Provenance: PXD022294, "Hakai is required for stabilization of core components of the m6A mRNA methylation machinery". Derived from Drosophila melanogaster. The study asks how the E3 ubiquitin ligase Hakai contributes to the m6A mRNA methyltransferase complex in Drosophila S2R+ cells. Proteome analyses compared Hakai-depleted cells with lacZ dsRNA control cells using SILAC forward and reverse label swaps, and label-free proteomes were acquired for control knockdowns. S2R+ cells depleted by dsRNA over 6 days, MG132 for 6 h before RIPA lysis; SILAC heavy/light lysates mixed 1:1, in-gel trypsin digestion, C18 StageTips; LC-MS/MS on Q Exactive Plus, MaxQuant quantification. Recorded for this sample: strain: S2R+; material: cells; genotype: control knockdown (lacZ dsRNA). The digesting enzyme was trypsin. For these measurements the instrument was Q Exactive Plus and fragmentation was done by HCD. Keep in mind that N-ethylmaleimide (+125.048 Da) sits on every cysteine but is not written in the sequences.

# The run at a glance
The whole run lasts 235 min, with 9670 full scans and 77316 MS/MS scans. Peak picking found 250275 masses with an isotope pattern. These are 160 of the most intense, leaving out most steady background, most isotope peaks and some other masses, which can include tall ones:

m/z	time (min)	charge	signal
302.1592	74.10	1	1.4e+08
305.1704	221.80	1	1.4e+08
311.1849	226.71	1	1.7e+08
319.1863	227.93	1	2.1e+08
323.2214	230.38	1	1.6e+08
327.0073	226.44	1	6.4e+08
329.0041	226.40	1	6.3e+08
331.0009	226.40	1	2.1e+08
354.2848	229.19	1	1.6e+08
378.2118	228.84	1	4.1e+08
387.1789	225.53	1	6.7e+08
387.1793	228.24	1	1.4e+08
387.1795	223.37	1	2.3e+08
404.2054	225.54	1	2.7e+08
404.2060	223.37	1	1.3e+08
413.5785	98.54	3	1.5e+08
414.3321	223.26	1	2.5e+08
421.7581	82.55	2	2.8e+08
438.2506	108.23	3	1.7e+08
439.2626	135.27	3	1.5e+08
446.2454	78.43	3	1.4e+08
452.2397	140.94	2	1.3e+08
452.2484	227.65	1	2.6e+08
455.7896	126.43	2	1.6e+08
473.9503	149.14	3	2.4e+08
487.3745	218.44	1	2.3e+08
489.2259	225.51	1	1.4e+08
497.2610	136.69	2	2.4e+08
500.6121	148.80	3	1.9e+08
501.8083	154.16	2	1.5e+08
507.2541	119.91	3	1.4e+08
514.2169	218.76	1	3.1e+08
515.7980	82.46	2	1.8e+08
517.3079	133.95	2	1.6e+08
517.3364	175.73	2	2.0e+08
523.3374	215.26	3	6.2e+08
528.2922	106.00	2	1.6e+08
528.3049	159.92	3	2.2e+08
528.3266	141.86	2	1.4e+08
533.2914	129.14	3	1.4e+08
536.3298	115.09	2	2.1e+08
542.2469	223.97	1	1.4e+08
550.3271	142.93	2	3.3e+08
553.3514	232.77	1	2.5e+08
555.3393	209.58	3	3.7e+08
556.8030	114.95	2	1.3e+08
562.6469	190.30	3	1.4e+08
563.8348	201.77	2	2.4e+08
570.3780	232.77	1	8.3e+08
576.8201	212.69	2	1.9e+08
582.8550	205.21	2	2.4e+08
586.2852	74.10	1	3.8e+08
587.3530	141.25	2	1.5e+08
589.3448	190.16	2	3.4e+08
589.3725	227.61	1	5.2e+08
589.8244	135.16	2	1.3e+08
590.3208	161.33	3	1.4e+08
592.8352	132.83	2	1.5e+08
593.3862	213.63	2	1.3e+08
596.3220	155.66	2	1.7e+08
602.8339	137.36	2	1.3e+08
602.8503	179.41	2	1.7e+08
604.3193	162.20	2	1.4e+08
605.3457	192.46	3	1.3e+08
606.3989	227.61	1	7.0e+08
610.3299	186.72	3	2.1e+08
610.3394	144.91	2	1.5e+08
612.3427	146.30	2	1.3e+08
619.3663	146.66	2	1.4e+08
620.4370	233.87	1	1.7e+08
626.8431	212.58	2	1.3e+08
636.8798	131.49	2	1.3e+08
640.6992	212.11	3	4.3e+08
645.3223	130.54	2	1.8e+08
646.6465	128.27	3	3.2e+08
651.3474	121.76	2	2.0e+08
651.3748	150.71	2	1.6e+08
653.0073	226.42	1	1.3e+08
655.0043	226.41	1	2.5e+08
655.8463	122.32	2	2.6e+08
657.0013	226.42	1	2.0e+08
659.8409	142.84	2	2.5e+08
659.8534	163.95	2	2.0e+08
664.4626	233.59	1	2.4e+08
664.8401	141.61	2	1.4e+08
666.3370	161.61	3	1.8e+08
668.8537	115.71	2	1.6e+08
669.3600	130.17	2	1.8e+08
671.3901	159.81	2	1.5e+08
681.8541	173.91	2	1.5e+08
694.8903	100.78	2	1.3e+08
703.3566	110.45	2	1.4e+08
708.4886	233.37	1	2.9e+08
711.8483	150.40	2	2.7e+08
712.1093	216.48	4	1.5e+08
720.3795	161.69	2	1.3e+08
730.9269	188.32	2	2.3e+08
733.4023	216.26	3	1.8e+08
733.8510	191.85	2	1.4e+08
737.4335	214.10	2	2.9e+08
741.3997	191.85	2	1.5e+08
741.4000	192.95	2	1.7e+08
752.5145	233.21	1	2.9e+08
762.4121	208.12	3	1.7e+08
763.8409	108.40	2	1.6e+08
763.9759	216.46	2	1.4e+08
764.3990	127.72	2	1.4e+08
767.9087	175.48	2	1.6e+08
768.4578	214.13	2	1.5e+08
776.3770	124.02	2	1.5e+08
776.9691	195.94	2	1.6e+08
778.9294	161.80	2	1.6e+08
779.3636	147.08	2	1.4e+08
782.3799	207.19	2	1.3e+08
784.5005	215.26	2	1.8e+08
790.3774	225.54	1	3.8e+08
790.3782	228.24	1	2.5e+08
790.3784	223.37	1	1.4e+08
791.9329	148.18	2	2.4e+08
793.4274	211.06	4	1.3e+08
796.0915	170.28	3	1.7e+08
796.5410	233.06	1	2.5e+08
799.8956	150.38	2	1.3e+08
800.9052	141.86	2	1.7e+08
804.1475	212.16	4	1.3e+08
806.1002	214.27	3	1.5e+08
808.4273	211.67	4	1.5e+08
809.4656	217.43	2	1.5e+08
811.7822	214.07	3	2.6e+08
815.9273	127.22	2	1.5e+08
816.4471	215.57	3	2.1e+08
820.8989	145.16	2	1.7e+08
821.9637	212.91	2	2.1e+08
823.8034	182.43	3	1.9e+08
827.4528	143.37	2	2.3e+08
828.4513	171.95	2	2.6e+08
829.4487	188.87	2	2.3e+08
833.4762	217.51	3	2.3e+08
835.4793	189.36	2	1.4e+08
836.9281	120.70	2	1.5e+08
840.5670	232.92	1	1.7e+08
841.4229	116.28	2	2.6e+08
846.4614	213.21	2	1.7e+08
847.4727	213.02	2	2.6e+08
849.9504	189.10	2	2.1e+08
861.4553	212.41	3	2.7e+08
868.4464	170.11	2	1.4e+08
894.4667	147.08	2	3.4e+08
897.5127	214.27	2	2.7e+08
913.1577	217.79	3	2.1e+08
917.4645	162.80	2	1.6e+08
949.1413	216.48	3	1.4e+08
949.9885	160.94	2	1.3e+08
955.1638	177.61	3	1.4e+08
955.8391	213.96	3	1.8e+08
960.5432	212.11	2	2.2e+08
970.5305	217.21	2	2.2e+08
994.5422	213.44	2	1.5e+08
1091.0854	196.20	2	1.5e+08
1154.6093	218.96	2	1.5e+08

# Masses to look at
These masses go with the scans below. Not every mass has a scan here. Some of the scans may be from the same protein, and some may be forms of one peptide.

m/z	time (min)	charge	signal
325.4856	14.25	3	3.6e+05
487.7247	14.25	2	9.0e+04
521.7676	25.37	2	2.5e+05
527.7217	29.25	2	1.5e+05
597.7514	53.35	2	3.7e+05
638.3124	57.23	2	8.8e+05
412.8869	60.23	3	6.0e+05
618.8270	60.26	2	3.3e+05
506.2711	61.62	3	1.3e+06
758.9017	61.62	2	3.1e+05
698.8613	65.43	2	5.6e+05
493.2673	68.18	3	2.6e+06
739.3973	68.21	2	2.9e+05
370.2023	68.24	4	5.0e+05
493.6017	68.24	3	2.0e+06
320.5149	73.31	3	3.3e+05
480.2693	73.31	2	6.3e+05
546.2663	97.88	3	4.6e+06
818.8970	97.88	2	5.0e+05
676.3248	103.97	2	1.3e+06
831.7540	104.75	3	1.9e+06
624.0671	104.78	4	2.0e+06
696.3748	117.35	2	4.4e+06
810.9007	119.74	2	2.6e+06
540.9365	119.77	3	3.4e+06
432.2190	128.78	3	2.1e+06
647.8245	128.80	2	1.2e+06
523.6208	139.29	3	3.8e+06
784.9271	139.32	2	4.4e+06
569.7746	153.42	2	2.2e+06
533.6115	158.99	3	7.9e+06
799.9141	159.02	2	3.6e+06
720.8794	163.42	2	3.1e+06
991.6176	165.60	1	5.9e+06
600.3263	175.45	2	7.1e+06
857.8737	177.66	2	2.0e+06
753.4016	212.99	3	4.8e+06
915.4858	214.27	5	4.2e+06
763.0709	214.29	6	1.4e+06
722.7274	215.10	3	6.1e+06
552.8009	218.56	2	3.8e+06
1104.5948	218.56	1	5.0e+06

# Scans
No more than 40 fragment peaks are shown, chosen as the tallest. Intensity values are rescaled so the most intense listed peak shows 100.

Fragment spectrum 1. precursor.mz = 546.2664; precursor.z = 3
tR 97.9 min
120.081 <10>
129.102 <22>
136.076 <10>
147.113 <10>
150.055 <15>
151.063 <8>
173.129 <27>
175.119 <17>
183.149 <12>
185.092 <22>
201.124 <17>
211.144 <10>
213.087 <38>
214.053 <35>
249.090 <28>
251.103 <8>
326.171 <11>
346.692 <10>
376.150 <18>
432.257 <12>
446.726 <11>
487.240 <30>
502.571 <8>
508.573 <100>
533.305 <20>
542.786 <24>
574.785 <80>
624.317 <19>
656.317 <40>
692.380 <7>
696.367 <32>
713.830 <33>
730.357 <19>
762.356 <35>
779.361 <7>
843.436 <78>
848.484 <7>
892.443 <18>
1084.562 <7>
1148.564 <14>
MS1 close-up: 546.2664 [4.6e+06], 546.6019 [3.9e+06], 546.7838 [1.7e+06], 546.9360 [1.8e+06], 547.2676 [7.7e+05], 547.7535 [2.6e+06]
Peptide: LPDYPTEEIM(ox)KER (almost certain)
What each peak is: {"imm(Y)": 136.076, "y(1)": 175.119, "a(2)": 183.149, "b(2)": 211.144, "b(3)": 326.171, "y(5)++": 346.692, "internal PDY": 376.150, "y(3)": 432.257, "y(12)+++": 508.573, "y(9)-CH4SO++": 542.786, "y(9)++": 574.785, "y(10)-CH4SO++": 624.317, "y(10)++": 656.317, "y(5)": 692.380, "y(11)++": 713.830, "y(12)-CH4SO++": 730.357, "y(12)++": 762.356, "y(9)-CH4SO": 1084.562, "y(9)": 1148.564}

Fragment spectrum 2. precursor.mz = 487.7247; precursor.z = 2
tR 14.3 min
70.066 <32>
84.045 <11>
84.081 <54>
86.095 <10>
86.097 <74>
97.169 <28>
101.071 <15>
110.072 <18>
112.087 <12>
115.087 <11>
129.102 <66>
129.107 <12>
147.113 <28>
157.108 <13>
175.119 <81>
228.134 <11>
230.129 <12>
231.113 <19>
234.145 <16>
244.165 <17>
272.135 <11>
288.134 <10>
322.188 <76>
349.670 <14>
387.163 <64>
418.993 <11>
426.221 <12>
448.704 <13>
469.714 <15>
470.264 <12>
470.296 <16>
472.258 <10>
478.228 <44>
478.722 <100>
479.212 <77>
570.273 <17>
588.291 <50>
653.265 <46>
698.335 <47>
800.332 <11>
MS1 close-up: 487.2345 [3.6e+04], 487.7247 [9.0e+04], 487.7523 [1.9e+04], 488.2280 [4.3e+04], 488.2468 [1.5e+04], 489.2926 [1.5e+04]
Peptide: RDDHEFR (highly likely)
What each peak is: {"imm(E-H2O)": 84.045, "imm(H)": 110.072, "imm(R-NH3)": 112.087, "y(1)-H2O": 157.108, "y(1)": 175.119, "b(2)": 272.135, "y(2)": 322.188, "b(3)": 387.163, "parent-H2O++": 478.722, "parent-NH3++": 479.212, "y(4)-H2O": 570.273, "y(4)": 588.291, "b(5)": 653.265, "b(6)": 800.332}

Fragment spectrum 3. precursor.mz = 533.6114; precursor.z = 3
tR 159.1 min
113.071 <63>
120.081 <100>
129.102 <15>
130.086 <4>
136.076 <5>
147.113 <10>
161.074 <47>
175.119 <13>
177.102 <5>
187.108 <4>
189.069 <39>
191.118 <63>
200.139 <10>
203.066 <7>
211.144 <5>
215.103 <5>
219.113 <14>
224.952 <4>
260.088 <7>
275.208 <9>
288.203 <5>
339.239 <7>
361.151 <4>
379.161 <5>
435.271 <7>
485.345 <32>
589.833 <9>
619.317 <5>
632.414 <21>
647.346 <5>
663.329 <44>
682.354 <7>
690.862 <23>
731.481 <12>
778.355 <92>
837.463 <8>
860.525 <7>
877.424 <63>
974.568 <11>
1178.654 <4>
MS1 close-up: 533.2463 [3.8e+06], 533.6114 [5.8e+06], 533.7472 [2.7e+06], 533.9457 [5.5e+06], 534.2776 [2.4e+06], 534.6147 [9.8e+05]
Peptide: AFSDGFNEVFPLKK (almost certain)
What each peak is: {"imm(F)": 120.081, "y(1)-H2O": 129.102, "y(1)-NH3": 130.086, "y(1)": 147.113, "a(2)": 191.118, "internal SD": 203.066, "internal PL": 211.144, "b(2)": 219.113, "internal SDG": 260.088, "y(2)": 275.208, "internal PLK": 339.239, "y(4)": 485.345, "y(10)++": 589.833, "y(5)": 632.414, "y(11)++": 647.346, "y(12)-NH3++": 682.354, "y(12)++": 690.862, "y(6)": 731.481, "y(7)": 860.525, "y(8)": 974.568, "y(10)": 1178.654}
Probably co-isolated: GMVDCFIR, charge 2, m/z 533.25; its peaks: y(1) 175.119, b(2) 189.069, y(2) 288.203, y(3) 435.271, y(4) 663.329, y(5) 778.355, y(6) 877.424

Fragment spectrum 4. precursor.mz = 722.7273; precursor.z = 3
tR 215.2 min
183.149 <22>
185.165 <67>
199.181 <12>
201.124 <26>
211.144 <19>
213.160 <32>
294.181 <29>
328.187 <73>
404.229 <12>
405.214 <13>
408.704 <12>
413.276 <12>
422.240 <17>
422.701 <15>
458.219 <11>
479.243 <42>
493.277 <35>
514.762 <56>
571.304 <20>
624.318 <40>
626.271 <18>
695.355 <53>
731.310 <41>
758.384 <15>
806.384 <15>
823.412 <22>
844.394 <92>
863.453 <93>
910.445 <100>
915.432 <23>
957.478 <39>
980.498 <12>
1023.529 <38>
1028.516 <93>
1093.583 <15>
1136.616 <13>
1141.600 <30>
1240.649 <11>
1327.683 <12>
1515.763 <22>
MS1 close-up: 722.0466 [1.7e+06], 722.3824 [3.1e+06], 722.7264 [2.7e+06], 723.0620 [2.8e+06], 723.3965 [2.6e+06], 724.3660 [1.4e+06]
Peptide: LVDIPLSTSFLQLLCHNK (almost certain)
What each peak is: {"a(2)": 185.165, "b(2)": 213.160, "b(3)": 328.187, "y(4)": 626.271, "y(12)++": 758.384, "y(14)++": 863.453, "y(7)": 980.498, "y(8)": 1093.583, "y(9)": 1240.649, "y(10)": 1327.683, "y(12)": 1515.763}

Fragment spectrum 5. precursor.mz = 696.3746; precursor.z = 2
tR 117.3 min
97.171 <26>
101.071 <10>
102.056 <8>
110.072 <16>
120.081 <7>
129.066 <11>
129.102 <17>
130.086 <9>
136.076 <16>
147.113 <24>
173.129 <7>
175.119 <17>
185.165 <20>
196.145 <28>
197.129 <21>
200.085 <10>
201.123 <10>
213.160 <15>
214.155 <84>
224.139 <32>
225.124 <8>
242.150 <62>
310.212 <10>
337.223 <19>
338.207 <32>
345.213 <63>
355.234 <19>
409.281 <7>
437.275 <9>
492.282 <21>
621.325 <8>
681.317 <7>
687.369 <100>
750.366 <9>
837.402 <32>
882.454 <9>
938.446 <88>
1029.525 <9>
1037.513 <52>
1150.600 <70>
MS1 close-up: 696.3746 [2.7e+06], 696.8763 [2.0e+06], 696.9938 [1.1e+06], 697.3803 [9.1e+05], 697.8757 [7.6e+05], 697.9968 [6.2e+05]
Peptide: QIIVTSEEFPTK (almost certain)
What each peak is: {"a(1)": 101.071, "imm(E)": 102.056, "imm(F)": 120.081, "y(1)-H2O": 129.102, "y(1)-NH3": 130.086, "y(1)": 147.113, "internal VT-CO": 173.129, "internal IV-CO": 185.165, "internal VT": 201.123, "internal IV": 213.160, "a(2)": 214.155, "b(2)-H2O": 224.139, "b(2)-NH3": 225.124, "b(2)": 242.150, "b(3)-H2O": 337.223, "b(3)-NH3": 338.207, "y(3)": 345.213, "b(3)": 355.234, "b(4)-NH3": 437.275, "y(4)": 492.282, "y(5)": 621.325, "parent-H2O++": 687.369, "y(6)": 750.366, "y(7)": 837.402, "b(8)-H2O": 882.454, "y(8)": 938.446, "b(9)-H2O": 1029.525, "y(9)": 1037.513, "y(10)": 1150.600}

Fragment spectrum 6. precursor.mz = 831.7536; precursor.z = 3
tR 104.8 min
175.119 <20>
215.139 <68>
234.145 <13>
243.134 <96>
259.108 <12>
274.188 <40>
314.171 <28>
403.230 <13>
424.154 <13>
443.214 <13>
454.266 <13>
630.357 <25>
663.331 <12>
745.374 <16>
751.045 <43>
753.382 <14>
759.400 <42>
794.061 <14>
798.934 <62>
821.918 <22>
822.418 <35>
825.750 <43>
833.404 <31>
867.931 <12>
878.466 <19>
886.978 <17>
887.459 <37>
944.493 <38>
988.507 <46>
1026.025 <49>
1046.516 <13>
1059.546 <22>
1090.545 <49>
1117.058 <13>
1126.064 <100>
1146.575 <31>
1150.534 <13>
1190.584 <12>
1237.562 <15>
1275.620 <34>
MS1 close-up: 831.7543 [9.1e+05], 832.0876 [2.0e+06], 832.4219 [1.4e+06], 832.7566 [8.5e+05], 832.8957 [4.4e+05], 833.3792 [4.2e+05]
Peptide: LEAEYDQKLKESATQENIEVR (almost certain)
What each peak is: {"y(1)": 175.119, "a(2)": 215.139, "b(2)": 243.134, "y(2)": 274.188, "b(3)": 314.171, "y(3)": 403.230, "b(4)": 443.214, "y(5)": 630.357, "y(19)+++": 751.045, "b(13)++": 753.382, "y(6)": 759.400, "y(20)+++": 794.061, "parent-H2O+++": 825.750, "b(15)++": 867.931, "y(15)-NH3++": 878.466, "y(15)++": 886.978, "y(7)": 887.459, "y(16)++": 944.493, "y(8)": 988.507, "y(17)++": 1026.025, "y(9)": 1059.546, "b(9)": 1090.545, "y(19)-H2O++": 1117.058, "y(19)++": 1126.064, "y(10)": 1146.575, "y(20)++": 1190.584, "y(11)": 1275.620}

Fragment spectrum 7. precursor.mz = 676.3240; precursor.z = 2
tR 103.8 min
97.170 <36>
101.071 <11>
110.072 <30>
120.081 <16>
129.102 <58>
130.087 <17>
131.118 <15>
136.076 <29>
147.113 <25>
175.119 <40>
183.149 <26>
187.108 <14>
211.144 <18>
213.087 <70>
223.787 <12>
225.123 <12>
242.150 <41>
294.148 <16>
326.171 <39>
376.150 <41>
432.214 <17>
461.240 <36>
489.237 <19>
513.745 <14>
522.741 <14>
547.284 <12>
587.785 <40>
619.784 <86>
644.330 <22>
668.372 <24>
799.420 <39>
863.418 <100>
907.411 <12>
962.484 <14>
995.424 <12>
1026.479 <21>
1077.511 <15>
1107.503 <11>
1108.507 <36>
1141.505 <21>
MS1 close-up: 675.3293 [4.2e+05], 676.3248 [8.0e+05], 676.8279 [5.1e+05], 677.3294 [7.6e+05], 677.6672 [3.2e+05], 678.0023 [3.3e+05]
Relative to scan 1, this peptide measures about 285.14 Da lighter. The peaks in common include that scan's b(2) and b(3). Moved by the same mass, divided by the ion's charge: scan 1's y(3) to 147.113 (y(1) here), y(9) to 863.418 (y(7) here), y(9)++ to 432.214 (y(7)++ here), y(10)++ to 513.745 (y(8)++ here), y(12)++ to 619.784 (y(10)++ here).
Peptide: LPDYPTEEIM(ox)K (almost certain)
What each peak is: {"y(1)-H2O": 129.102, "y(1)-NH3": 130.087, "imm(Y)": 136.076, "y(1)": 147.113, "a(2)": 183.149, "b(2)": 211.144, "y(2)": 294.148, "b(3)": 326.171, "internal PDY": 376.150, "y(7)++": 432.214, "a(4)": 461.240, "b(4)": 489.237, "y(8)++": 513.745, "y(10)-CH4SO++": 587.785, "y(10)++": 619.784, "parent-CH4SO++": 644.330, "y(7)-CH4SO": 799.420, "y(7)": 863.418, "y(8)-CH4SO": 962.484, "y(8)": 1026.479, "y(9)-CH4SO": 1077.511, "y(9)": 1141.505}

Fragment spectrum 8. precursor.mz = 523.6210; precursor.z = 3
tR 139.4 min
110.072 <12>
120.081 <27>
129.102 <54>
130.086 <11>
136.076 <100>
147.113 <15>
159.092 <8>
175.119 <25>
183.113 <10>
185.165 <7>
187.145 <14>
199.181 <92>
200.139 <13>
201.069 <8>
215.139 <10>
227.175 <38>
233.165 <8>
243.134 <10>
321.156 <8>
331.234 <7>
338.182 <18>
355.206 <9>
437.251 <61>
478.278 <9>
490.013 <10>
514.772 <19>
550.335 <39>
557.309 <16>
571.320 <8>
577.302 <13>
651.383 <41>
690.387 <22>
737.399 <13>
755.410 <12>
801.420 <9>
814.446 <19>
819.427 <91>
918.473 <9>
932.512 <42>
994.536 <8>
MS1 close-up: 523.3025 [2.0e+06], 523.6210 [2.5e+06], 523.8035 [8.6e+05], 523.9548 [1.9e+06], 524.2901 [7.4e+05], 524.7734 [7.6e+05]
Peptide: KIWEPTYTIVYR (almost certain)
What each peak is: {"imm(Y)": 136.076, "imm(W)": 159.092, "y(1)": 175.119, "y(2)-NH3": 321.156, "y(2)": 338.182, "y(3)": 437.251, "y(4)": 550.335, "b(4)": 557.309, "y(5)": 651.383, "b(6)-H2O": 737.399, "b(6)": 755.410, "y(6)": 814.446, "b(7)": 918.473, "y(8)-H2O": 994.536}

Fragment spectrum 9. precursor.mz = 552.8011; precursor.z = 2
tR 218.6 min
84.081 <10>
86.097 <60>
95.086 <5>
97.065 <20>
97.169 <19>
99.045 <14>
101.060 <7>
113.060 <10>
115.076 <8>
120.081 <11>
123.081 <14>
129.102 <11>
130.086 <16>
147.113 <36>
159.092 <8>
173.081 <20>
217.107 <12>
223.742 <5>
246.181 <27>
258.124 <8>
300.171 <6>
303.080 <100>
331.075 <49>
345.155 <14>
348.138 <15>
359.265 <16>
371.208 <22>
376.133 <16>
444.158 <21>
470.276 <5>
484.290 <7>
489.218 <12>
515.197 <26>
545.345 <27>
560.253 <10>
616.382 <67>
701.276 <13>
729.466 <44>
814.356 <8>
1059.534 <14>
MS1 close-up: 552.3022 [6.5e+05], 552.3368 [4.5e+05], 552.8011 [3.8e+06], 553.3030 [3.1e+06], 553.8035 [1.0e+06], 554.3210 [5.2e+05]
Peptide: CFLAWLVK (almost certain)
What each peak is: {"imm(K-NH3)": 84.081, "imm(L/I)": 86.097, "imm(F)": 120.081, "y(1)-H2O": 129.102, "y(1)-NH3": 130.086, "y(1)": 147.113, "imm(W)": 159.092, "y(2)": 246.181, "internal AW": 258.124, "internal WL": 300.171, "a(2)": 348.138, "y(3)": 359.265, "internal LAW": 371.208, "b(2)": 376.133, "internal AWLV": 470.276, "internal LAWL": 484.290, "b(3)": 489.218, "y(4)": 545.345, "b(4)": 560.253, "y(5)": 616.382, "y(6)": 729.466}

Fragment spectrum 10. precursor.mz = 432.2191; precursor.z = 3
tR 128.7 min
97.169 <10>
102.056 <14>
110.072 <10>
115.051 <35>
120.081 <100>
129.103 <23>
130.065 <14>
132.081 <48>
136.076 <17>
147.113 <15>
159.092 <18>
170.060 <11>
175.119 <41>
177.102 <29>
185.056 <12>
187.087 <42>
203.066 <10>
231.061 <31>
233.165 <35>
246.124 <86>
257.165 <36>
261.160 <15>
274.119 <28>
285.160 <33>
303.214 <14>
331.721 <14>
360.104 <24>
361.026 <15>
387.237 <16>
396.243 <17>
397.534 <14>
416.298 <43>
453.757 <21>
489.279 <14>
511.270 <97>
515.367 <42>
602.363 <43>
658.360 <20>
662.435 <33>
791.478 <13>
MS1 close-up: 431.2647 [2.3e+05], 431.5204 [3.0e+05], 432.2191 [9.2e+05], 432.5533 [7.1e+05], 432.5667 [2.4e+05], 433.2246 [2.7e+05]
Peptide: SWDDEFVLKR (almost certain)
What each peak is: {"imm(E)": 102.056, "imm(F)": 120.081, "imm(W)": 159.092, "y(1)": 175.119, "internal DD-CO": 203.066, "internal DD": 231.061, "a(2)": 246.124, "b(2)": 274.119, "y(2)": 303.214, "y(5)++": 331.721, "internal DDE": 360.104, "y(6)-H2O++": 387.237, "y(6)++": 396.243, "y(3)": 416.298, "y(7)++": 453.757, "y(8)++": 511.270, "y(4)": 515.367, "y(5)": 662.435, "y(6)": 791.478}

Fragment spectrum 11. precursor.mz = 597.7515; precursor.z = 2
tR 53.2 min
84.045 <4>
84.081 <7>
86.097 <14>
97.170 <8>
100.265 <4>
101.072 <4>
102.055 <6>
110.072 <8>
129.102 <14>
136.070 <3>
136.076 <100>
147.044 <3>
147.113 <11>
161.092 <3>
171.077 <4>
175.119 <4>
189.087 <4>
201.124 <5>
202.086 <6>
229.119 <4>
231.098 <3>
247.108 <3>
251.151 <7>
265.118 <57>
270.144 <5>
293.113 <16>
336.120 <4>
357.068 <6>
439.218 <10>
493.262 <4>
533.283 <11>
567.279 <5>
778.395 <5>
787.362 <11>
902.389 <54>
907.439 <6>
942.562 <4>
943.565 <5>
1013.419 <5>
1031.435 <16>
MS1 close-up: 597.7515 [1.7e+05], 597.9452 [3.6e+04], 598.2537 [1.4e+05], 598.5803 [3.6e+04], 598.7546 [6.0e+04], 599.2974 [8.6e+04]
Peptide: YEDGYQYEK (almost certain)
What each peak is: {"imm(E-H2O)": 84.045, "imm(K-NH3)": 84.081, "imm(Q)": 101.072, "imm(E)": 102.055, "y(1)-H2O": 129.102, "imm(Y)": 136.076, "y(1)": 147.113, "a(2)": 265.118, "b(2)": 293.113, "internal DGY": 336.120, "y(3)": 439.218, "y(4)": 567.279, "y(6)": 787.362, "y(7)": 902.389, "y(8)-H2O": 1013.419, "y(8)": 1031.435}

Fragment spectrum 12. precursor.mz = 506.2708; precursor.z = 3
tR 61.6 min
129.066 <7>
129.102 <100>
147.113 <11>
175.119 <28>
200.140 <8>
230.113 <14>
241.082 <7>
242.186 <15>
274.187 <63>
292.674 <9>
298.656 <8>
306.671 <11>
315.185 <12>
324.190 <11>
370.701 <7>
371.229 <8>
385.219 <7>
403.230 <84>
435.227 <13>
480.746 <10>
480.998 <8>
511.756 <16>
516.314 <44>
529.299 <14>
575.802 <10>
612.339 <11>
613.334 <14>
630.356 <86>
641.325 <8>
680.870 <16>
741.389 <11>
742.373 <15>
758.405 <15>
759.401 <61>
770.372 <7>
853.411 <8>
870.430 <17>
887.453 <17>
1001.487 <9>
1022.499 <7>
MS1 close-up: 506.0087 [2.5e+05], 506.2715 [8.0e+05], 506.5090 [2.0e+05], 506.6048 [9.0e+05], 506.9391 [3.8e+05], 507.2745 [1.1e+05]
Compared with scan 6, this peptide measures about 976.45 Da lighter. The peaks in common include that scan's y(1), y(2), y(3) and y(6).
Peptide: LKESATQENIEVR (almost certain)
What each peak is: {"y(1)": 175.119, "internal TQ": 230.113, "b(2)": 242.186, "y(2)": 274.187, "b(6)-H2O++": 306.671, "b(7)-H2O++": 370.701, "b(3)": 371.229, "y(3)-H2O": 385.219, "y(3)": 403.230, "y(4)": 516.314, "b(5)": 529.299, "b(6)-H2O": 612.339, "y(5)-NH3": 613.334, "y(6)-NH3": 742.373, "b(7)": 758.405, "y(6)": 759.401, "b(8)": 887.453, "b(9)": 1001.487}

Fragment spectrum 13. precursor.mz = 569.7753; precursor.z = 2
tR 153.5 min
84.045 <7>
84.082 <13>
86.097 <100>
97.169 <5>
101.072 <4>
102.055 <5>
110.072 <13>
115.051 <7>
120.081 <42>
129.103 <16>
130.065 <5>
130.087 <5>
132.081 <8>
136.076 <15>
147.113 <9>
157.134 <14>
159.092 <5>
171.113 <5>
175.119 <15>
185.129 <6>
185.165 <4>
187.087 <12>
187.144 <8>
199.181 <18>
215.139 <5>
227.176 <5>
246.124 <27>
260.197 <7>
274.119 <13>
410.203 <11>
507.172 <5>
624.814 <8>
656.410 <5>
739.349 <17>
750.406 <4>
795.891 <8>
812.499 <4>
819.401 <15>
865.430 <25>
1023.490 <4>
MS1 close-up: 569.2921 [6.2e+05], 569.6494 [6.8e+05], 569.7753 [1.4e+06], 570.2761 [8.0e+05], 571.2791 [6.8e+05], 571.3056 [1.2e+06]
Against scan 10, the neutral mass is about 156.10 Da lighter. Shared peaks include scan 10's b(2). Shifted by that mass: scan 10's y(2) to 147.113 (y(1) here), y(3) to 260.197 (y(2) here).
Peptide: SWDDEFVLK (almost certain)
What each peak is: {"imm(E-H2O)": 84.045, "imm(K-NH3)": 84.082, "imm(L/I)": 86.097, "imm(E)": 102.055, "imm(F)": 120.081, "y(1)-H2O": 129.103, "y(1)-NH3": 130.087, "y(1)": 147.113, "imm(W)": 159.092, "a(2)": 246.124, "y(2)": 260.197, "b(2)": 274.119, "internal DDEF": 507.172, "y(6)": 750.406, "y(7)": 865.430}

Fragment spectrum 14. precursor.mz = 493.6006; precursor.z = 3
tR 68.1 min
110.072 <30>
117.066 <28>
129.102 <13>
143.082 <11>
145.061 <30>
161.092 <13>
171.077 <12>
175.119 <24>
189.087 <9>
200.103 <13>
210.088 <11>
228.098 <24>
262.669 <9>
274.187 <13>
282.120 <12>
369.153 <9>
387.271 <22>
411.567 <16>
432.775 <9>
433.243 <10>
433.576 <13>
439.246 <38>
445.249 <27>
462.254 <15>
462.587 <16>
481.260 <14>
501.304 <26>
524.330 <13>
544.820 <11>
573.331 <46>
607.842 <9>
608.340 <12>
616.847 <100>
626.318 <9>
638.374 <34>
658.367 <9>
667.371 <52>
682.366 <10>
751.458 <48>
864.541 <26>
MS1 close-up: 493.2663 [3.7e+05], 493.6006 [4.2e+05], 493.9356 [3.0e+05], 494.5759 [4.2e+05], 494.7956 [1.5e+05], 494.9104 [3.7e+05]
Peptide: GSTSGSHIINHLVR as its M+1 isotope (almost certain)
What each peak is: {"imm(H)": 110.072, "a(2)": 117.066, "b(2)": 145.061, "internal ST-CO": 161.092, "internal ST-H2O": 171.077, "y(1)": 175.119, "internal ST": 189.087, "b(3)-H2O": 228.098, "y(4)++": 262.669, "y(2)": 274.187, "internal GSH": 282.120, "internal SGSH": 369.153, "y(3)": 387.271, "y(11)+++": 411.567, "y(7)++": 432.775, "y(12)+++": 445.249, "y(8)++": 501.304, "y(4)": 524.330, "y(9)++": 544.820, "y(10)++": 573.331, "y(11)-H2O++": 607.842, "y(11)-NH3++": 608.340, "y(11)++": 616.847, "y(5)": 638.374, "y(12)-H2O++": 658.367, "y(12)++": 667.371, "y(6)": 751.458, "y(7)": 864.541}

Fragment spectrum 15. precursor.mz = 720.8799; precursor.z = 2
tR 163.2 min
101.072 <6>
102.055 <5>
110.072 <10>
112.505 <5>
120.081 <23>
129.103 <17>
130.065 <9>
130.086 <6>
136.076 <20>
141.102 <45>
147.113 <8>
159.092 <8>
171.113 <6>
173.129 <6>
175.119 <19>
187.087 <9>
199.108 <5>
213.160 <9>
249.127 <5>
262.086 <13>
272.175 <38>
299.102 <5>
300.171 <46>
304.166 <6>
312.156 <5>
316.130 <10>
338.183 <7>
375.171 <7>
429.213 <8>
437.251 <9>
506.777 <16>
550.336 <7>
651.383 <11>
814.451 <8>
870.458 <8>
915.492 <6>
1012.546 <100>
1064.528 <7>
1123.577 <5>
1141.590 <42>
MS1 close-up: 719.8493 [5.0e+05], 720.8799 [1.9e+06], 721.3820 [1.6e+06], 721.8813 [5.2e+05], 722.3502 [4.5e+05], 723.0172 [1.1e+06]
Against scan 8, this peptide measures about 128.10 Da lighter. Shared peaks include scan 8's y(1), y(2), y(3), y(4), y(5) and y(6). Shifted by that mass: scan 8's b(4) to 429.213 (b(3) here).
Peptide: IWEPTYTIVYR (almost certain)
What each peak is: {"imm(E)": 102.055, "imm(Y)": 136.076, "imm(W)": 159.092, "internal PT-CO": 171.113, "y(1)": 175.119, "internal PT": 199.108, "internal IV": 213.160, "a(2)": 272.175, "b(2)": 300.171, "internal WE": 316.130, "y(2)": 338.183, "b(3)": 429.213, "y(3)": 437.251, "y(8)++": 506.777, "y(4)": 550.336, "y(5)": 651.383, "y(6)": 814.451, "y(7)": 915.492, "y(8)": 1012.546, "y(9)-H2O": 1123.577, "y(9)": 1141.590}

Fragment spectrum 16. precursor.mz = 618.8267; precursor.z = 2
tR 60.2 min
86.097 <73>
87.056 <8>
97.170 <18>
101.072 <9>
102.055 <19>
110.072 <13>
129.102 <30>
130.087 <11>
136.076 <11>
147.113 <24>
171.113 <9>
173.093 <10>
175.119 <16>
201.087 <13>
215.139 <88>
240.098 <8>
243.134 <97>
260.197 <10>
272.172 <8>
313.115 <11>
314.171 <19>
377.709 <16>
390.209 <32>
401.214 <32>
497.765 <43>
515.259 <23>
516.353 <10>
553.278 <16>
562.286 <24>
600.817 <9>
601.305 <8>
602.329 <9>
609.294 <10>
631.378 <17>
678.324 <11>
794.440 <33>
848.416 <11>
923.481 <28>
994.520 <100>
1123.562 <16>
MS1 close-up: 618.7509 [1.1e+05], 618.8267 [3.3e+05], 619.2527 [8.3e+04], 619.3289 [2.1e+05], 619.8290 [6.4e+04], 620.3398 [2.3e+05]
Against scan 6, the neutral mass is about 1256.60 Da lighter. The peaks in common include that scan's b(2) and b(3). Moved by the same mass, divided by the ion's charge: that scan's y(19)++ to 497.765 (y(8)++ here), y(20)++ to 562.286 (y(9)++ here).
Peptide: LEAEYDQKLK (almost certain)
What each peak is: {"imm(L/I)": 86.097, "imm(Q)": 101.072, "imm(E)": 102.055, "y(1)-H2O": 129.102, "y(1)-NH3": 130.087, "imm(Y)": 136.076, "y(1)": 147.113, "internal EA-CO": 173.093, "internal EA": 201.087, "a(2)": 215.139, "b(2)": 243.134, "y(2)": 260.197, "b(3)": 314.171, "y(8)++": 497.765, "y(4)": 516.353, "y(9)-H2O++": 553.278, "y(9)++": 562.286, "y(5)": 631.378, "y(6)": 794.440, "y(7)": 923.481, "y(8)": 994.520, "y(9)": 1123.562}

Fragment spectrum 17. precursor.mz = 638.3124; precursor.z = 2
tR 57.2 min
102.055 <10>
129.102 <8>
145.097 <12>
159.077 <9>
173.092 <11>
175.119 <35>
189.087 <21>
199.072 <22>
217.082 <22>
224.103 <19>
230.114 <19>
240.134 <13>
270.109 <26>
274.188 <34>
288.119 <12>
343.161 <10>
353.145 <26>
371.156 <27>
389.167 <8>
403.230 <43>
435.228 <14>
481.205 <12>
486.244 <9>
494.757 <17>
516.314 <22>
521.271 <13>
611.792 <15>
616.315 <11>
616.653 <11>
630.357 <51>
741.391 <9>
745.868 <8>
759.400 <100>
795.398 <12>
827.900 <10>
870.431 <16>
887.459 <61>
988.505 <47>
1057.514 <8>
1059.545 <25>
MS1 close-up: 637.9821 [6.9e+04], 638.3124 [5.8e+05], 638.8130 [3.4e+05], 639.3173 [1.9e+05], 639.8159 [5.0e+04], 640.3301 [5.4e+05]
Relative to scan 12, this peptide measures about 241.18 Da lighter. The peaks in common include that scan's y(1), y(2), y(3), y(4) and y(6). Shifted by that mass: that scan's b(5) to 288.119 (b(3) here).
Peptide: ESATQENIEVR (almost certain)
What each peak is: {"a(1)": 102.055, "internal AT-CO": 145.097, "internal SA": 159.077, "internal AT": 173.092, "y(1)": 175.119, "a(2)": 189.087, "b(2)-H2O": 199.072, "b(2)": 217.082, "internal TQ": 230.114, "b(3)-H2O": 270.109, "y(2)": 274.188, "b(3)": 288.119, "b(4)-H2O": 371.156, "b(4)": 389.167, "y(3)": 403.230, "y(7)-H2O++": 435.228, "y(8)-NH3++": 486.244, "y(8)++": 494.757, "y(4)": 516.314, "y(9)-H2O++": 521.271, "y(5)": 630.357, "y(6)-H2O": 741.391, "y(6)": 759.400, "y(7)-NH3": 870.431, "y(7)": 887.459, "y(8)": 988.505, "y(9)": 1059.545}

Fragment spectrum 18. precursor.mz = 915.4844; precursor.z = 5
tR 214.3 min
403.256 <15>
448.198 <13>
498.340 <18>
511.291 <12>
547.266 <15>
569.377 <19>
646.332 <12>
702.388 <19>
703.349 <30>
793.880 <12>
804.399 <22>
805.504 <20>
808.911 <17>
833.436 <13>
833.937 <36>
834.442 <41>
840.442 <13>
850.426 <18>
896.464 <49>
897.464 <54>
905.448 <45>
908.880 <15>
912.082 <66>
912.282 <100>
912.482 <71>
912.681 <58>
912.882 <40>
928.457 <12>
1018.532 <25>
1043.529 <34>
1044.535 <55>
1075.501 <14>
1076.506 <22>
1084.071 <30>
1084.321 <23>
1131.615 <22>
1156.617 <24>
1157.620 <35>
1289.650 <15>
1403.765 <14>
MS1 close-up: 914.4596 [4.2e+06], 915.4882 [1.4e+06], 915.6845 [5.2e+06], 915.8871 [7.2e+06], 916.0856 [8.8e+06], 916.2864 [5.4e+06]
Peptide: QISAAQINKLEELWKENIEATFQDLEKPGIDSEPAHVLLR (about even)
What each peak is: {"y(7)++": 403.256, "y(9)++": 511.291, "y(13)++": 702.388, "y(7)": 805.504, "parent-NH3^5": 912.082, "parent-NH3^5 iso1": 912.282, "parent-NH3^5 iso2": 912.482, "parent-NH3^5 iso3": 912.681, "y(13)": 1403.765}

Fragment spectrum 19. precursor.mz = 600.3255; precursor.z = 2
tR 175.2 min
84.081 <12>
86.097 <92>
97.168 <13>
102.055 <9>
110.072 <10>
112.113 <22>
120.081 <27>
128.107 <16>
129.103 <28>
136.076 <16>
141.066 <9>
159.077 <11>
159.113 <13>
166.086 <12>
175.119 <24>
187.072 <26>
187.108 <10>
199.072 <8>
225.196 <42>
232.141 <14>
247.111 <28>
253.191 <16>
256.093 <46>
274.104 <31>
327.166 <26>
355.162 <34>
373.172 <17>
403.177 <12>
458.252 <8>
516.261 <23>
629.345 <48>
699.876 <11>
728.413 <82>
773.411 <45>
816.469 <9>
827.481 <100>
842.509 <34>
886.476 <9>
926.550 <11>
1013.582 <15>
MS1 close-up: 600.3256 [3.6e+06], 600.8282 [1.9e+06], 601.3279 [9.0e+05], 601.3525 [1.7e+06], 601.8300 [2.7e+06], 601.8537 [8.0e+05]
Peptide: ADSVVVLLCR (almost certain)
What each peak is: {"imm(L/I)": 86.097, "a(2)": 159.077, "internal SV-CO": 159.113, "y(1)": 175.119, "b(2)": 187.072, "internal SV": 187.108, "b(3)-H2O": 256.093, "b(3)": 274.104, "b(4)-H2O": 355.162, "b(4)": 373.172, "y(2)": 403.177, "y(3)": 516.261, "y(4)": 629.345, "y(5)": 728.413, "y(6)": 827.481, "y(7)": 926.550, "y(8)": 1013.582}

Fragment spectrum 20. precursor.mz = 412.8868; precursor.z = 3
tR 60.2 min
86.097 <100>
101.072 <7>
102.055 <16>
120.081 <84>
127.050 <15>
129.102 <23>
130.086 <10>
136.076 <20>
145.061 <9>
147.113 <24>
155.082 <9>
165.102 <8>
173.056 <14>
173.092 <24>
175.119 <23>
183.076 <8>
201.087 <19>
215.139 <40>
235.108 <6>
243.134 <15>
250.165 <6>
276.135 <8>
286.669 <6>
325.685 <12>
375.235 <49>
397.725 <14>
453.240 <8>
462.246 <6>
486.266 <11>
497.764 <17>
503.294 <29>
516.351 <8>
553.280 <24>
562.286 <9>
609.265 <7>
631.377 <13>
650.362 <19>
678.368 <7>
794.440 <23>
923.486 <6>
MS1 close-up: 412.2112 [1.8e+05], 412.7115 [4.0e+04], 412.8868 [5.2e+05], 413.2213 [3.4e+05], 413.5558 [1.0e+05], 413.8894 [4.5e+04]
Same neutral mass as scan 16, at another charge and at about the same time. The peaks in common include scan 16's b(2), y(1), y(4), y(5), y(6), y(7), y(8)++ and y(9)++.
Peptide: LEAEYDQKLK (almost certain)
What each peak is: {"imm(L/I)": 86.097, "imm(Q)": 101.072, "imm(E)": 102.055, "y(1)-H2O": 129.102, "y(1)-NH3": 130.086, "imm(Y)": 136.076, "y(1)": 147.113, "internal EA-CO": 173.092, "internal EA-H2O": 183.076, "internal EA": 201.087, "a(2)": 215.139, "b(2)": 243.134, "y(4)-NH3++": 250.165, "y(6)++": 397.725, "y(7)-H2O++": 453.240, "y(7)++": 462.246, "y(8)++": 497.764, "y(4)": 516.351, "y(9)-H2O++": 553.280, "y(9)++": 562.286, "y(5)": 631.377, "y(6)": 794.440, "y(7)": 923.486}

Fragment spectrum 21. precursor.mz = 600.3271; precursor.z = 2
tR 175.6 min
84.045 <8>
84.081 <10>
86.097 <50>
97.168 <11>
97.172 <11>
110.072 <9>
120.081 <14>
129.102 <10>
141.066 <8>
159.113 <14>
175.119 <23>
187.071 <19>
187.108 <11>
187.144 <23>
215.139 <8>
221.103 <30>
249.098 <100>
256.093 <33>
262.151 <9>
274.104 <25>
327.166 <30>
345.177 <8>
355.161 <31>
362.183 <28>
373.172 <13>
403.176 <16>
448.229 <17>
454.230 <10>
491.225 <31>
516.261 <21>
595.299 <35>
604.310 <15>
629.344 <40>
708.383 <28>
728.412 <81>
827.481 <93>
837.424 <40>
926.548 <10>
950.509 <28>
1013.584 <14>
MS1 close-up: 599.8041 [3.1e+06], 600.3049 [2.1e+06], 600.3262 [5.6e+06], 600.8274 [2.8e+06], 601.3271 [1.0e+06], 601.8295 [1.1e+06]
Same precursor as scan 19 and at about the same time. Recurring here: that scan's y(1), y(2), y(3), y(4), y(5), y(6), y(7) and y(8).
Peptide: ADSVVVLLCR (almost certain)
What each peak is: {"imm(L/I)": 86.097, "internal SV-CO": 159.113, "y(1)": 175.119, "b(2)": 187.071, "internal SV": 187.108, "b(3)-H2O": 256.093, "b(3)": 274.104, "a(4)": 345.177, "b(4)-H2O": 355.161, "b(4)": 373.172, "y(2)": 403.176, "b(5)-H2O": 454.230, "y(3)": 516.261, "y(4)": 629.344, "y(5)": 728.412, "y(6)": 827.481, "y(7)": 926.548, "y(8)": 1013.584}

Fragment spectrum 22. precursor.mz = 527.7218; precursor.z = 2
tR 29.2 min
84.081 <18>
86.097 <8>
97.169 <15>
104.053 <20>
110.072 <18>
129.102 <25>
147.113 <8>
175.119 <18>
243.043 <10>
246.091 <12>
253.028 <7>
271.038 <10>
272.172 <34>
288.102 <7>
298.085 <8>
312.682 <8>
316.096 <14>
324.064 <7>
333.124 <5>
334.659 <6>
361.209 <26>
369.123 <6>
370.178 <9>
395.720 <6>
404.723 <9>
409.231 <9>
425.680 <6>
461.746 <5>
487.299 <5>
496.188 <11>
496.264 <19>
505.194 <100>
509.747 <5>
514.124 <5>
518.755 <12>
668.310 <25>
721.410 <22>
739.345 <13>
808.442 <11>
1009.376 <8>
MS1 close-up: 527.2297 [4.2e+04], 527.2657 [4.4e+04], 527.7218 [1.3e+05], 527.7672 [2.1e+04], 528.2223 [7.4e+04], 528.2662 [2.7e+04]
Peptide: CSAGDSHPR (almost certain)
What each peak is: {"imm(H)": 110.072, "y(1)": 175.119, "y(2)": 272.172, "a(2)": 288.102, "b(2)-H2O": 298.085, "b(2)": 316.096, "y(6)++": 334.659, "b(3)-H2O": 369.123, "y(7)++": 370.178, "y(3)": 409.231, "y(4)": 496.264, "y(6)": 668.310, "y(7)": 739.345}
Probably co-isolated: MNSPHNVVR, charge 2, m/z 527.27; its peaks: b(2) 246.091, b(3) 333.124, y(4) 487.299, y(6) 721.410, y(7) 808.442

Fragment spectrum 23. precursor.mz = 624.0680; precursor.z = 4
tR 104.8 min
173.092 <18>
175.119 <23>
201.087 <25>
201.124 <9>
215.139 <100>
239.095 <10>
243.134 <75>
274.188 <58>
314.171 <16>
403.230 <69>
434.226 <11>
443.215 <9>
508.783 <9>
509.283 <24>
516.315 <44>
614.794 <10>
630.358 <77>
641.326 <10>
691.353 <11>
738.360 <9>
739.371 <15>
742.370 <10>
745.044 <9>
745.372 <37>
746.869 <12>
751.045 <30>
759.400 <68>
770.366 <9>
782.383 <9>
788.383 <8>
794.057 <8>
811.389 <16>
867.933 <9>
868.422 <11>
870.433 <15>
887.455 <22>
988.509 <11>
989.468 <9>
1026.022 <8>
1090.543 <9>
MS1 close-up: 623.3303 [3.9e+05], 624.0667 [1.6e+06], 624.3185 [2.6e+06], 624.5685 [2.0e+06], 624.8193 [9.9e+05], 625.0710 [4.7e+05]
Same neutral mass as scan 6, at another charge and at about the same time. The peaks in common include that scan's y(3), y(5), y(6), y(7), y(8), y(17)++, y(19)+++ and y(20)+++.
Peptide: LEAEYDQKLKESATQENIEVR (almost certain)
What each peak is: {"internal AT": 173.092, "y(1)": 175.119, "internal EA": 201.087, "a(2)": 215.139, "b(2)": 243.134, "y(2)": 274.188, "b(3)": 314.171, "y(3)": 403.230, "b(4)": 443.215, "y(4)": 516.315, "y(5)": 630.358, "y(6)-NH3": 742.370, "y(19)+++": 751.045, "y(6)": 759.400, "y(20)+++": 794.057, "b(15)++": 867.933, "y(7)-NH3": 870.433, "y(7)": 887.455, "y(8)": 988.509, "b(17)++": 989.468, "y(17)++": 1026.022, "b(9)": 1090.543}

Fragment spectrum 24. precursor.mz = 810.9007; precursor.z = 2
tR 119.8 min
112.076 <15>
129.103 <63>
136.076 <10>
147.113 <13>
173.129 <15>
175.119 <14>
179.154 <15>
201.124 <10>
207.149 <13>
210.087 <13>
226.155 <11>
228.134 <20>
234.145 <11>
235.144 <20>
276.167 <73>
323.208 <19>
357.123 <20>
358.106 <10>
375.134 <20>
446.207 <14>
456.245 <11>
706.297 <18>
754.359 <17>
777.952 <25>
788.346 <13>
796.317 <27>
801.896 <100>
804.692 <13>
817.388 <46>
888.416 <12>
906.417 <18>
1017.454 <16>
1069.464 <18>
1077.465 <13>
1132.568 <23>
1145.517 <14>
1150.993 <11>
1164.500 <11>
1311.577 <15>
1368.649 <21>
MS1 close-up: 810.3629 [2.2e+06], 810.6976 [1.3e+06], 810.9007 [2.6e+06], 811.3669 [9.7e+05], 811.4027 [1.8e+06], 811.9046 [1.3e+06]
Relative to scan 1, this peptide measures about 15.99 Da lighter. Shared peaks include that scan's y(1). Shifted by that mass, divided by the ion's charge: scan 1's y(9) to 1132.568, y(12)++ to 754.359.
Peptide: LPDYPTEEIMKER (highly likely)
What each peak is: {"imm(Y)": 136.076, "y(1)": 175.119, "y(12)++": 754.359, "parent-H2O++": 801.896, "y(9)": 1132.568}
Probably co-isolated: KYDMEEPPKFEESLDEADTR, charge 3, m/z 810.36; its peaks: y(2) 276.167, y(6) 706.297, b(6) 796.317, y(8) 906.417, y(10) 1164.500, y(11) 1311.577

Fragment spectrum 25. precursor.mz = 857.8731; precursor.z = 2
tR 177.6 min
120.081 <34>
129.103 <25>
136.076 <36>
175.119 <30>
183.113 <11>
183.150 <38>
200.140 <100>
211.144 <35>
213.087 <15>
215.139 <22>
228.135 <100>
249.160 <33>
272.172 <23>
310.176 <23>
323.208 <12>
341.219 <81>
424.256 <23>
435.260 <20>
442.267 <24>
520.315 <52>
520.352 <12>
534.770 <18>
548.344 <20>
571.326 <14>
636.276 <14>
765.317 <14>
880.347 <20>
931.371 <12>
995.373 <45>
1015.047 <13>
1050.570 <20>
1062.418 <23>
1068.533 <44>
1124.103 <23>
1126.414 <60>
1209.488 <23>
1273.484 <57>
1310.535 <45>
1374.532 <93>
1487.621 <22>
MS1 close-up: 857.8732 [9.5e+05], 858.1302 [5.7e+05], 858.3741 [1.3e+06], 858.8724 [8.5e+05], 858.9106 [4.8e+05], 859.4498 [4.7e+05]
Peptide: NLLTFMDDEAM(ox)ENR (almost certain)
What each peak is: {"imm(F)": 120.081, "y(1)": 175.119, "a(2)": 200.140, "internal LT": 215.139, "b(2)": 228.135, "b(3)-H2O": 323.208, "b(3)": 341.219, "b(4)-H2O": 424.256, "b(4)": 442.267, "b(5)-H2O": 571.326, "y(5)": 636.276, "y(6)": 765.317, "y(7)": 880.347, "y(8)-CH4SO": 931.371, "y(8)": 995.373, "y(9)-CH4SO": 1062.418, "y(9)": 1126.414, "y(10)-CH4SO": 1209.488, "y(10)": 1273.484, "y(11)-CH4SO": 1310.535, "y(11)": 1374.532, "y(12)": 1487.621}

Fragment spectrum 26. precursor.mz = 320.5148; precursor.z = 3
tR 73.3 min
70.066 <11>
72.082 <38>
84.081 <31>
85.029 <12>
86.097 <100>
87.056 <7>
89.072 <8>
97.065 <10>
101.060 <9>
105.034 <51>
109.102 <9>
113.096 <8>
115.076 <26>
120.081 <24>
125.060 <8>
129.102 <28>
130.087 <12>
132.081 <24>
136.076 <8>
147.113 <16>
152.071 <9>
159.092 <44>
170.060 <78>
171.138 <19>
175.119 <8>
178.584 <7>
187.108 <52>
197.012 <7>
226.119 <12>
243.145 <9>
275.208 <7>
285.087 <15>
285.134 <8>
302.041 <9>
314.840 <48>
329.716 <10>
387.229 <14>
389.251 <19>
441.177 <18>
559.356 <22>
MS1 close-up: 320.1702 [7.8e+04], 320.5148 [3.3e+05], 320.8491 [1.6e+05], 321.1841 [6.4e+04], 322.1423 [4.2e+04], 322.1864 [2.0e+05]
Peptide: WDVGLNKK (almost certain)
What each peak is: {"imm(V)": 72.082, "imm(K-NH3)": 84.081, "imm(L/I)": 86.097, "imm(N)": 87.056, "y(1)-H2O": 129.102, "y(1)-NH3": 130.087, "y(1)": 147.113, "imm(W)": 159.092, "y(2)": 275.208, "parent-NH3+++": 314.840, "y(6)++": 329.716, "y(7)++": 387.229, "y(3)": 389.251, "y(5)": 559.356}

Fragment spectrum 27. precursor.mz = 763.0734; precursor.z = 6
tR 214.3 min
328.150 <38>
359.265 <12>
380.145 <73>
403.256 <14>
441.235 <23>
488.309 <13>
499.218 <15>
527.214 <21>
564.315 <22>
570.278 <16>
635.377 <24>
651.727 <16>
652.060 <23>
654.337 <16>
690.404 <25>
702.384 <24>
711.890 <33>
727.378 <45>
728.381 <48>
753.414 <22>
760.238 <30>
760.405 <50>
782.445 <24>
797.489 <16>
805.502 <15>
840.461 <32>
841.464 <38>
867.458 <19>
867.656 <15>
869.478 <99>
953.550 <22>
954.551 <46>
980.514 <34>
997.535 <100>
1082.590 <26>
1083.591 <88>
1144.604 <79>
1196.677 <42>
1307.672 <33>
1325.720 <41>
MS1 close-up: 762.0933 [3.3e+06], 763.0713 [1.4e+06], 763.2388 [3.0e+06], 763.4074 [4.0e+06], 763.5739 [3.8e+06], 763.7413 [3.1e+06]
Peptide: QISAAQINKLEELWKENIEATFQDLEKPGIDSEPAHVLLR (about even)
What each peak is: {"y(7)++": 403.256, "y(13)++": 702.384, "parent-NH3^6": 760.238, "parent-NH3^6 iso1": 760.405, "y(7)": 805.502, "b(9)": 954.551, "y(19)++": 1082.590, "y(28)+++": 1083.591, "b(11)": 1196.677, "b(12)-H2O": 1307.672, "b(12)": 1325.720}

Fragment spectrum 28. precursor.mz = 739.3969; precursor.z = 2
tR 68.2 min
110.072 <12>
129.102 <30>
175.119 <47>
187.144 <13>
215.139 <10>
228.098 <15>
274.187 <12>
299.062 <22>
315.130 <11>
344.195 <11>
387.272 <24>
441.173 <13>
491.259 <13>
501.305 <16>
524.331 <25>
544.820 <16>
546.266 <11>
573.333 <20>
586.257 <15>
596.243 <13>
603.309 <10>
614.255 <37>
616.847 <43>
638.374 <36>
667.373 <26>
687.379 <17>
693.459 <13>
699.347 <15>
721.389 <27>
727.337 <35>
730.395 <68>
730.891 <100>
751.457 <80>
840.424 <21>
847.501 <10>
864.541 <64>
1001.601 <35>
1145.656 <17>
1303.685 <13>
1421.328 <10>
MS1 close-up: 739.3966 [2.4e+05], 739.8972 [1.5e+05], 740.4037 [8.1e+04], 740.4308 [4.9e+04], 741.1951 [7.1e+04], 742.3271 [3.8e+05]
Peptide: GSTSGSHIINHLVR (almost certain)
What each peak is: {"imm(H)": 110.072, "y(1)": 175.119, "b(3)-H2O": 228.098, "y(2)": 274.187, "b(4)-H2O": 315.130, "y(3)": 387.272, "y(8)++": 501.305, "y(4)": 524.331, "y(9)++": 544.820, "b(11)++": 546.266, "y(10)++": 573.333, "a(7)": 586.257, "b(7)-H2O": 596.243, "b(7)": 614.255, "y(11)++": 616.847, "y(5)": 638.374, "y(12)++": 667.373, "a(8)": 699.347, "b(8)": 727.337, "parent-H2O++": 730.395, "parent-NH3++": 730.891, "y(6)": 751.457, "b(9)": 840.424, "y(7)": 864.541, "y(8)": 1001.601, "y(10)": 1145.656, "b(13)": 1303.685}

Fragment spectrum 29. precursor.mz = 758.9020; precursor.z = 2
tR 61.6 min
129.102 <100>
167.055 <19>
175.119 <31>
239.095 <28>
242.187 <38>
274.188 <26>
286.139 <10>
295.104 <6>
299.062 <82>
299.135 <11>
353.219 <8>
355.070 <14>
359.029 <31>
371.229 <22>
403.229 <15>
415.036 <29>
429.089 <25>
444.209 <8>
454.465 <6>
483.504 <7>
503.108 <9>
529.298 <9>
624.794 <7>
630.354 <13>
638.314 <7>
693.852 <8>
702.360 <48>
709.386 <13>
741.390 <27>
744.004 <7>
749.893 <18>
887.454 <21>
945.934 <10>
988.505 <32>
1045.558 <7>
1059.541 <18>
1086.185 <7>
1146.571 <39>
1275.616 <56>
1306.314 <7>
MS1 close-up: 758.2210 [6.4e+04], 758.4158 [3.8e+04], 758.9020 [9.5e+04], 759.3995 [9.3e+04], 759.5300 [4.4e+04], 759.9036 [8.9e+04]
The same neutral mass as scan 12, at another charge and at about the same time. Recurring here: that scan's b(2), b(3), b(5), b(8), y(1), y(2) and y(3).
Peptide: LKESATQENIEVR (almost certain)
What each peak is: {"y(1)": 175.119, "b(2)": 242.187, "y(2)": 274.188, "b(3)-H2O": 353.219, "b(3)": 371.229, "y(3)": 403.229, "b(5)": 529.298, "y(11)++": 638.314, "y(12)-NH3++": 693.852, "y(12)++": 702.360, "parent-H2O++": 749.893, "b(8)": 887.454, "y(8)": 988.505, "y(9)": 1059.541, "y(10)": 1146.571, "y(11)": 1275.616}

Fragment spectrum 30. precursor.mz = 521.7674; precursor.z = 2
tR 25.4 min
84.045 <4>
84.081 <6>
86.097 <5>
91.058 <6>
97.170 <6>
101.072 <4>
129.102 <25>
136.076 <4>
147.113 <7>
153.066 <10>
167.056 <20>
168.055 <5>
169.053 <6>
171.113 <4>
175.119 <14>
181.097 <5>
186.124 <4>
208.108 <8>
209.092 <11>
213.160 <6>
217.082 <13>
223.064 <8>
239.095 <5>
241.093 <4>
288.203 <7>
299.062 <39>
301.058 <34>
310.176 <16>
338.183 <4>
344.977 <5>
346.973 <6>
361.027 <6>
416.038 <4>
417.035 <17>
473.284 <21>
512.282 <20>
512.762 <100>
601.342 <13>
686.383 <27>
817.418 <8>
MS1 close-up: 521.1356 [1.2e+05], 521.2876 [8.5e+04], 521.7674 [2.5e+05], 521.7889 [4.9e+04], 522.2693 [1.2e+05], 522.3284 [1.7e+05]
Peptide: QPSEQGQLR (almost certain)
What each peak is: {"imm(E-H2O)": 84.045, "imm(L/I)": 86.097, "a(1)": 101.072, "y(1)": 175.119, "b(2)-H2O": 208.108, "b(2)-NH3": 209.092, "y(2)": 288.203, "y(4)": 473.284, "parent-H2O++": 512.762, "y(5)": 601.342, "y(7)": 817.418}

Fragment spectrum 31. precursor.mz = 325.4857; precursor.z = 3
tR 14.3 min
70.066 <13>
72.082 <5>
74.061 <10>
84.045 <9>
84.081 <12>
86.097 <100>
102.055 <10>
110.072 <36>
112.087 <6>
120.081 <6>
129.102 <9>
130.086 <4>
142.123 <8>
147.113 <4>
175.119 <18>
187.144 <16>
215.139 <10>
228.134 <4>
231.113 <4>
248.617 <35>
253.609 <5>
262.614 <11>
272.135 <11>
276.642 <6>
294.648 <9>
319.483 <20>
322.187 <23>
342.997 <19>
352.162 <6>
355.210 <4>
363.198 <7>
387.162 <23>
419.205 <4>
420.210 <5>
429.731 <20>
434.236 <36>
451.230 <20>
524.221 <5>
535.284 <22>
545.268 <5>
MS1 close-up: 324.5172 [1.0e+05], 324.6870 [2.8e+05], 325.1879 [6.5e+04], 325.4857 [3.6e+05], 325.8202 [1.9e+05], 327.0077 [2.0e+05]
The same neutral mass as scan 2, at another charge and at about the same time. The peaks in common include that scan's b(2), b(3), y(1) and y(2).
Peptide: RDDHEFR (almost certain)
What each peak is: {"imm(E-H2O)": 84.045, "imm(E)": 102.055, "imm(H)": 110.072, "imm(R-NH3)": 112.087, "imm(F)": 120.081, "y(1)": 175.119, "b(4)-H2O++": 253.609, "b(4)++": 262.614, "b(2)": 272.135, "y(4)++": 294.648, "parent-H2O+++": 319.483, "y(2)": 322.187, "y(5)++": 352.162, "b(3)": 387.162, "y(3)": 451.230, "b(4)": 524.221}

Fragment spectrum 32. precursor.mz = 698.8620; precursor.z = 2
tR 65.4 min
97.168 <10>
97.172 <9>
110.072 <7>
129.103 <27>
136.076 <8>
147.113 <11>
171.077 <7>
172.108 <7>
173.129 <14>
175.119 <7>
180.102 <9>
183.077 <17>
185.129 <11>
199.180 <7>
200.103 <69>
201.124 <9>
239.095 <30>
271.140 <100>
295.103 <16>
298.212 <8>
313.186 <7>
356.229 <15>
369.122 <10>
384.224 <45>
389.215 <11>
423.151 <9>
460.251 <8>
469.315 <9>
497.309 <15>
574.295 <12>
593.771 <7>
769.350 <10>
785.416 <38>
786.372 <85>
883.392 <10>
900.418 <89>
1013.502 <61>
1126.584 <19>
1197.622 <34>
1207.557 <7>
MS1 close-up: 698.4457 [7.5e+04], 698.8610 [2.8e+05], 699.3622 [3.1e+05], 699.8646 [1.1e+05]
Peptide: AQALINPDNANQK (almost certain)
What each peak is: {"y(1)-H2O": 129.103, "y(1)": 147.113, "a(2)": 172.108, "b(2)-NH3": 183.077, "internal AL": 185.129, "b(2)": 200.103, "b(3)": 271.140, "internal ALI": 298.212, "internal QAL": 313.186, "a(4)": 356.229, "b(4)": 384.224, "y(3)": 389.215, "y(4)": 460.251, "a(5)": 469.315, "b(5)": 497.309, "y(5)": 574.295, "y(7)-NH3": 769.350, "y(7)": 786.372, "y(8)-NH3": 883.392, "y(8)": 900.418, "y(9)": 1013.502, "y(10)": 1126.584, "y(11)": 1197.622}

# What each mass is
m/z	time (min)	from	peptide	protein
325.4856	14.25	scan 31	RDDHEFR	Ufd4
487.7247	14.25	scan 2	RDDHEFR	Ufd4
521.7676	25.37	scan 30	QPSEQGQLR	Upf1
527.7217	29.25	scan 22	CSAGDSHPR	Upf1
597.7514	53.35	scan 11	YEDGYQYEK	Upf1
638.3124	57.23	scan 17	ESATQENIEVR	Upf1
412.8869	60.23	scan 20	LEAEYDQKLK	Upf1
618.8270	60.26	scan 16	LEAEYDQKLK	Upf1
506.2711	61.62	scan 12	LKESATQENIEVR	Upf1
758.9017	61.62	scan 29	LKESATQENIEVR	Upf1
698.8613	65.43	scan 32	AQALINPDNANQK	Ufd4
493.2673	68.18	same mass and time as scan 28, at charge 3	GSTSGSHIINHLVR	Upf1
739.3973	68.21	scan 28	GSTSGSHIINHLVR	Upf1
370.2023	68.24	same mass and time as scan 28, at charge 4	GSTSGSHIINHLVR	Upf1
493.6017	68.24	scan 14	GSTSGSHIINHLVR as its M+1 isotope	Upf1
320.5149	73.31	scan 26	WDVGLNKK	Upf1
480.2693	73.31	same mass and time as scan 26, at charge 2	WDVGLNKK	Upf1
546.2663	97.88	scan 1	LPDYPTEEIM(ox)KER	Ufd4
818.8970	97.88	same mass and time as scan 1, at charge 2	LPDYPTEEIM(ox)KER	Ufd4
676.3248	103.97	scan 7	LPDYPTEEIM(ox)K	Ufd4
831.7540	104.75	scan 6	LEAEYDQKLKESATQENIEVR	Upf1
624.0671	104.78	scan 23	LEAEYDQKLKESATQENIEVR	Upf1
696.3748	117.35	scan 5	QIIVTSEEFPTK	Ufd4
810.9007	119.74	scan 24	LPDYPTEEIMKER	Ufd4
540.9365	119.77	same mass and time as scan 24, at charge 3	LPDYPTEEIMKER	Ufd4
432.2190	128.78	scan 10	SWDDEFVLKR	Ufd4
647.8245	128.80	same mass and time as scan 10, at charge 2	SWDDEFVLKR	Ufd4
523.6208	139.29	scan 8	KIWEPTYTIVYR	Ufd4
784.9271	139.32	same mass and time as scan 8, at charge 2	KIWEPTYTIVYR	Ufd4
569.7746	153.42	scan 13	SWDDEFVLK	Ufd4
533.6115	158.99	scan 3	AFSDGFNEVFPLKK	Ufd4
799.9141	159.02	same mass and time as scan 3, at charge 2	AFSDGFNEVFPLKK	Ufd4
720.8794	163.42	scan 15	IWEPTYTIVYR	Ufd4
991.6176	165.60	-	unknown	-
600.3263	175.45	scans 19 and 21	ADSVVVLLCR	Upf1
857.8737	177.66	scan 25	NLLTFMDDEAM(ox)ENR	Ufd4
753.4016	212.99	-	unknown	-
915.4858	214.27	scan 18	QISAAQINKLEELWKENIEATFQDLEKPGIDSEPAHVLLR (uncertain)	Upf1, if the peptide is right
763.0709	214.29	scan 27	QISAAQINKLEELWKENIEATFQDLEKPGIDSEPAHVLLR (uncertain)	Upf1, if the peptide is right
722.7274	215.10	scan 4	LVDIPLSTSFLQLLCHNK	Ufd4
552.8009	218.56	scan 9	CFLAWLVK	Upf1
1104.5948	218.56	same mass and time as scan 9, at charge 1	CFLAWLVK	Upf1

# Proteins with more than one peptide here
- Scans 1, 2, 3, 4, 5, 7, 8, 10, 13, 15, 24, 25, 31 and 32: 12 peptides of E3 ubiquitin-protein ligase Ufd4 (Ufd4, Q9VL06). These scans cover residues 1684-1708, 1944-1957, 1966-1975, 2072-2083, 2252-2258, 2397-2414, 2581-2594 and 2702-2714 of its 2727 residues.
- Scans 6, 9, 11, 12, 14, 16, 17, 19, 20, 21, 22, 23, 26, 28, 29 and 30: 11 peptides of Regulator of nonsense transcripts 1 homolog (Upf1, Q9VYS3). These scans cover residues 59-67, 126-139, 178-187, 214-230, 273-281 and 289-317 of its 1180 residues. Scans 18 and 27 may belong here too.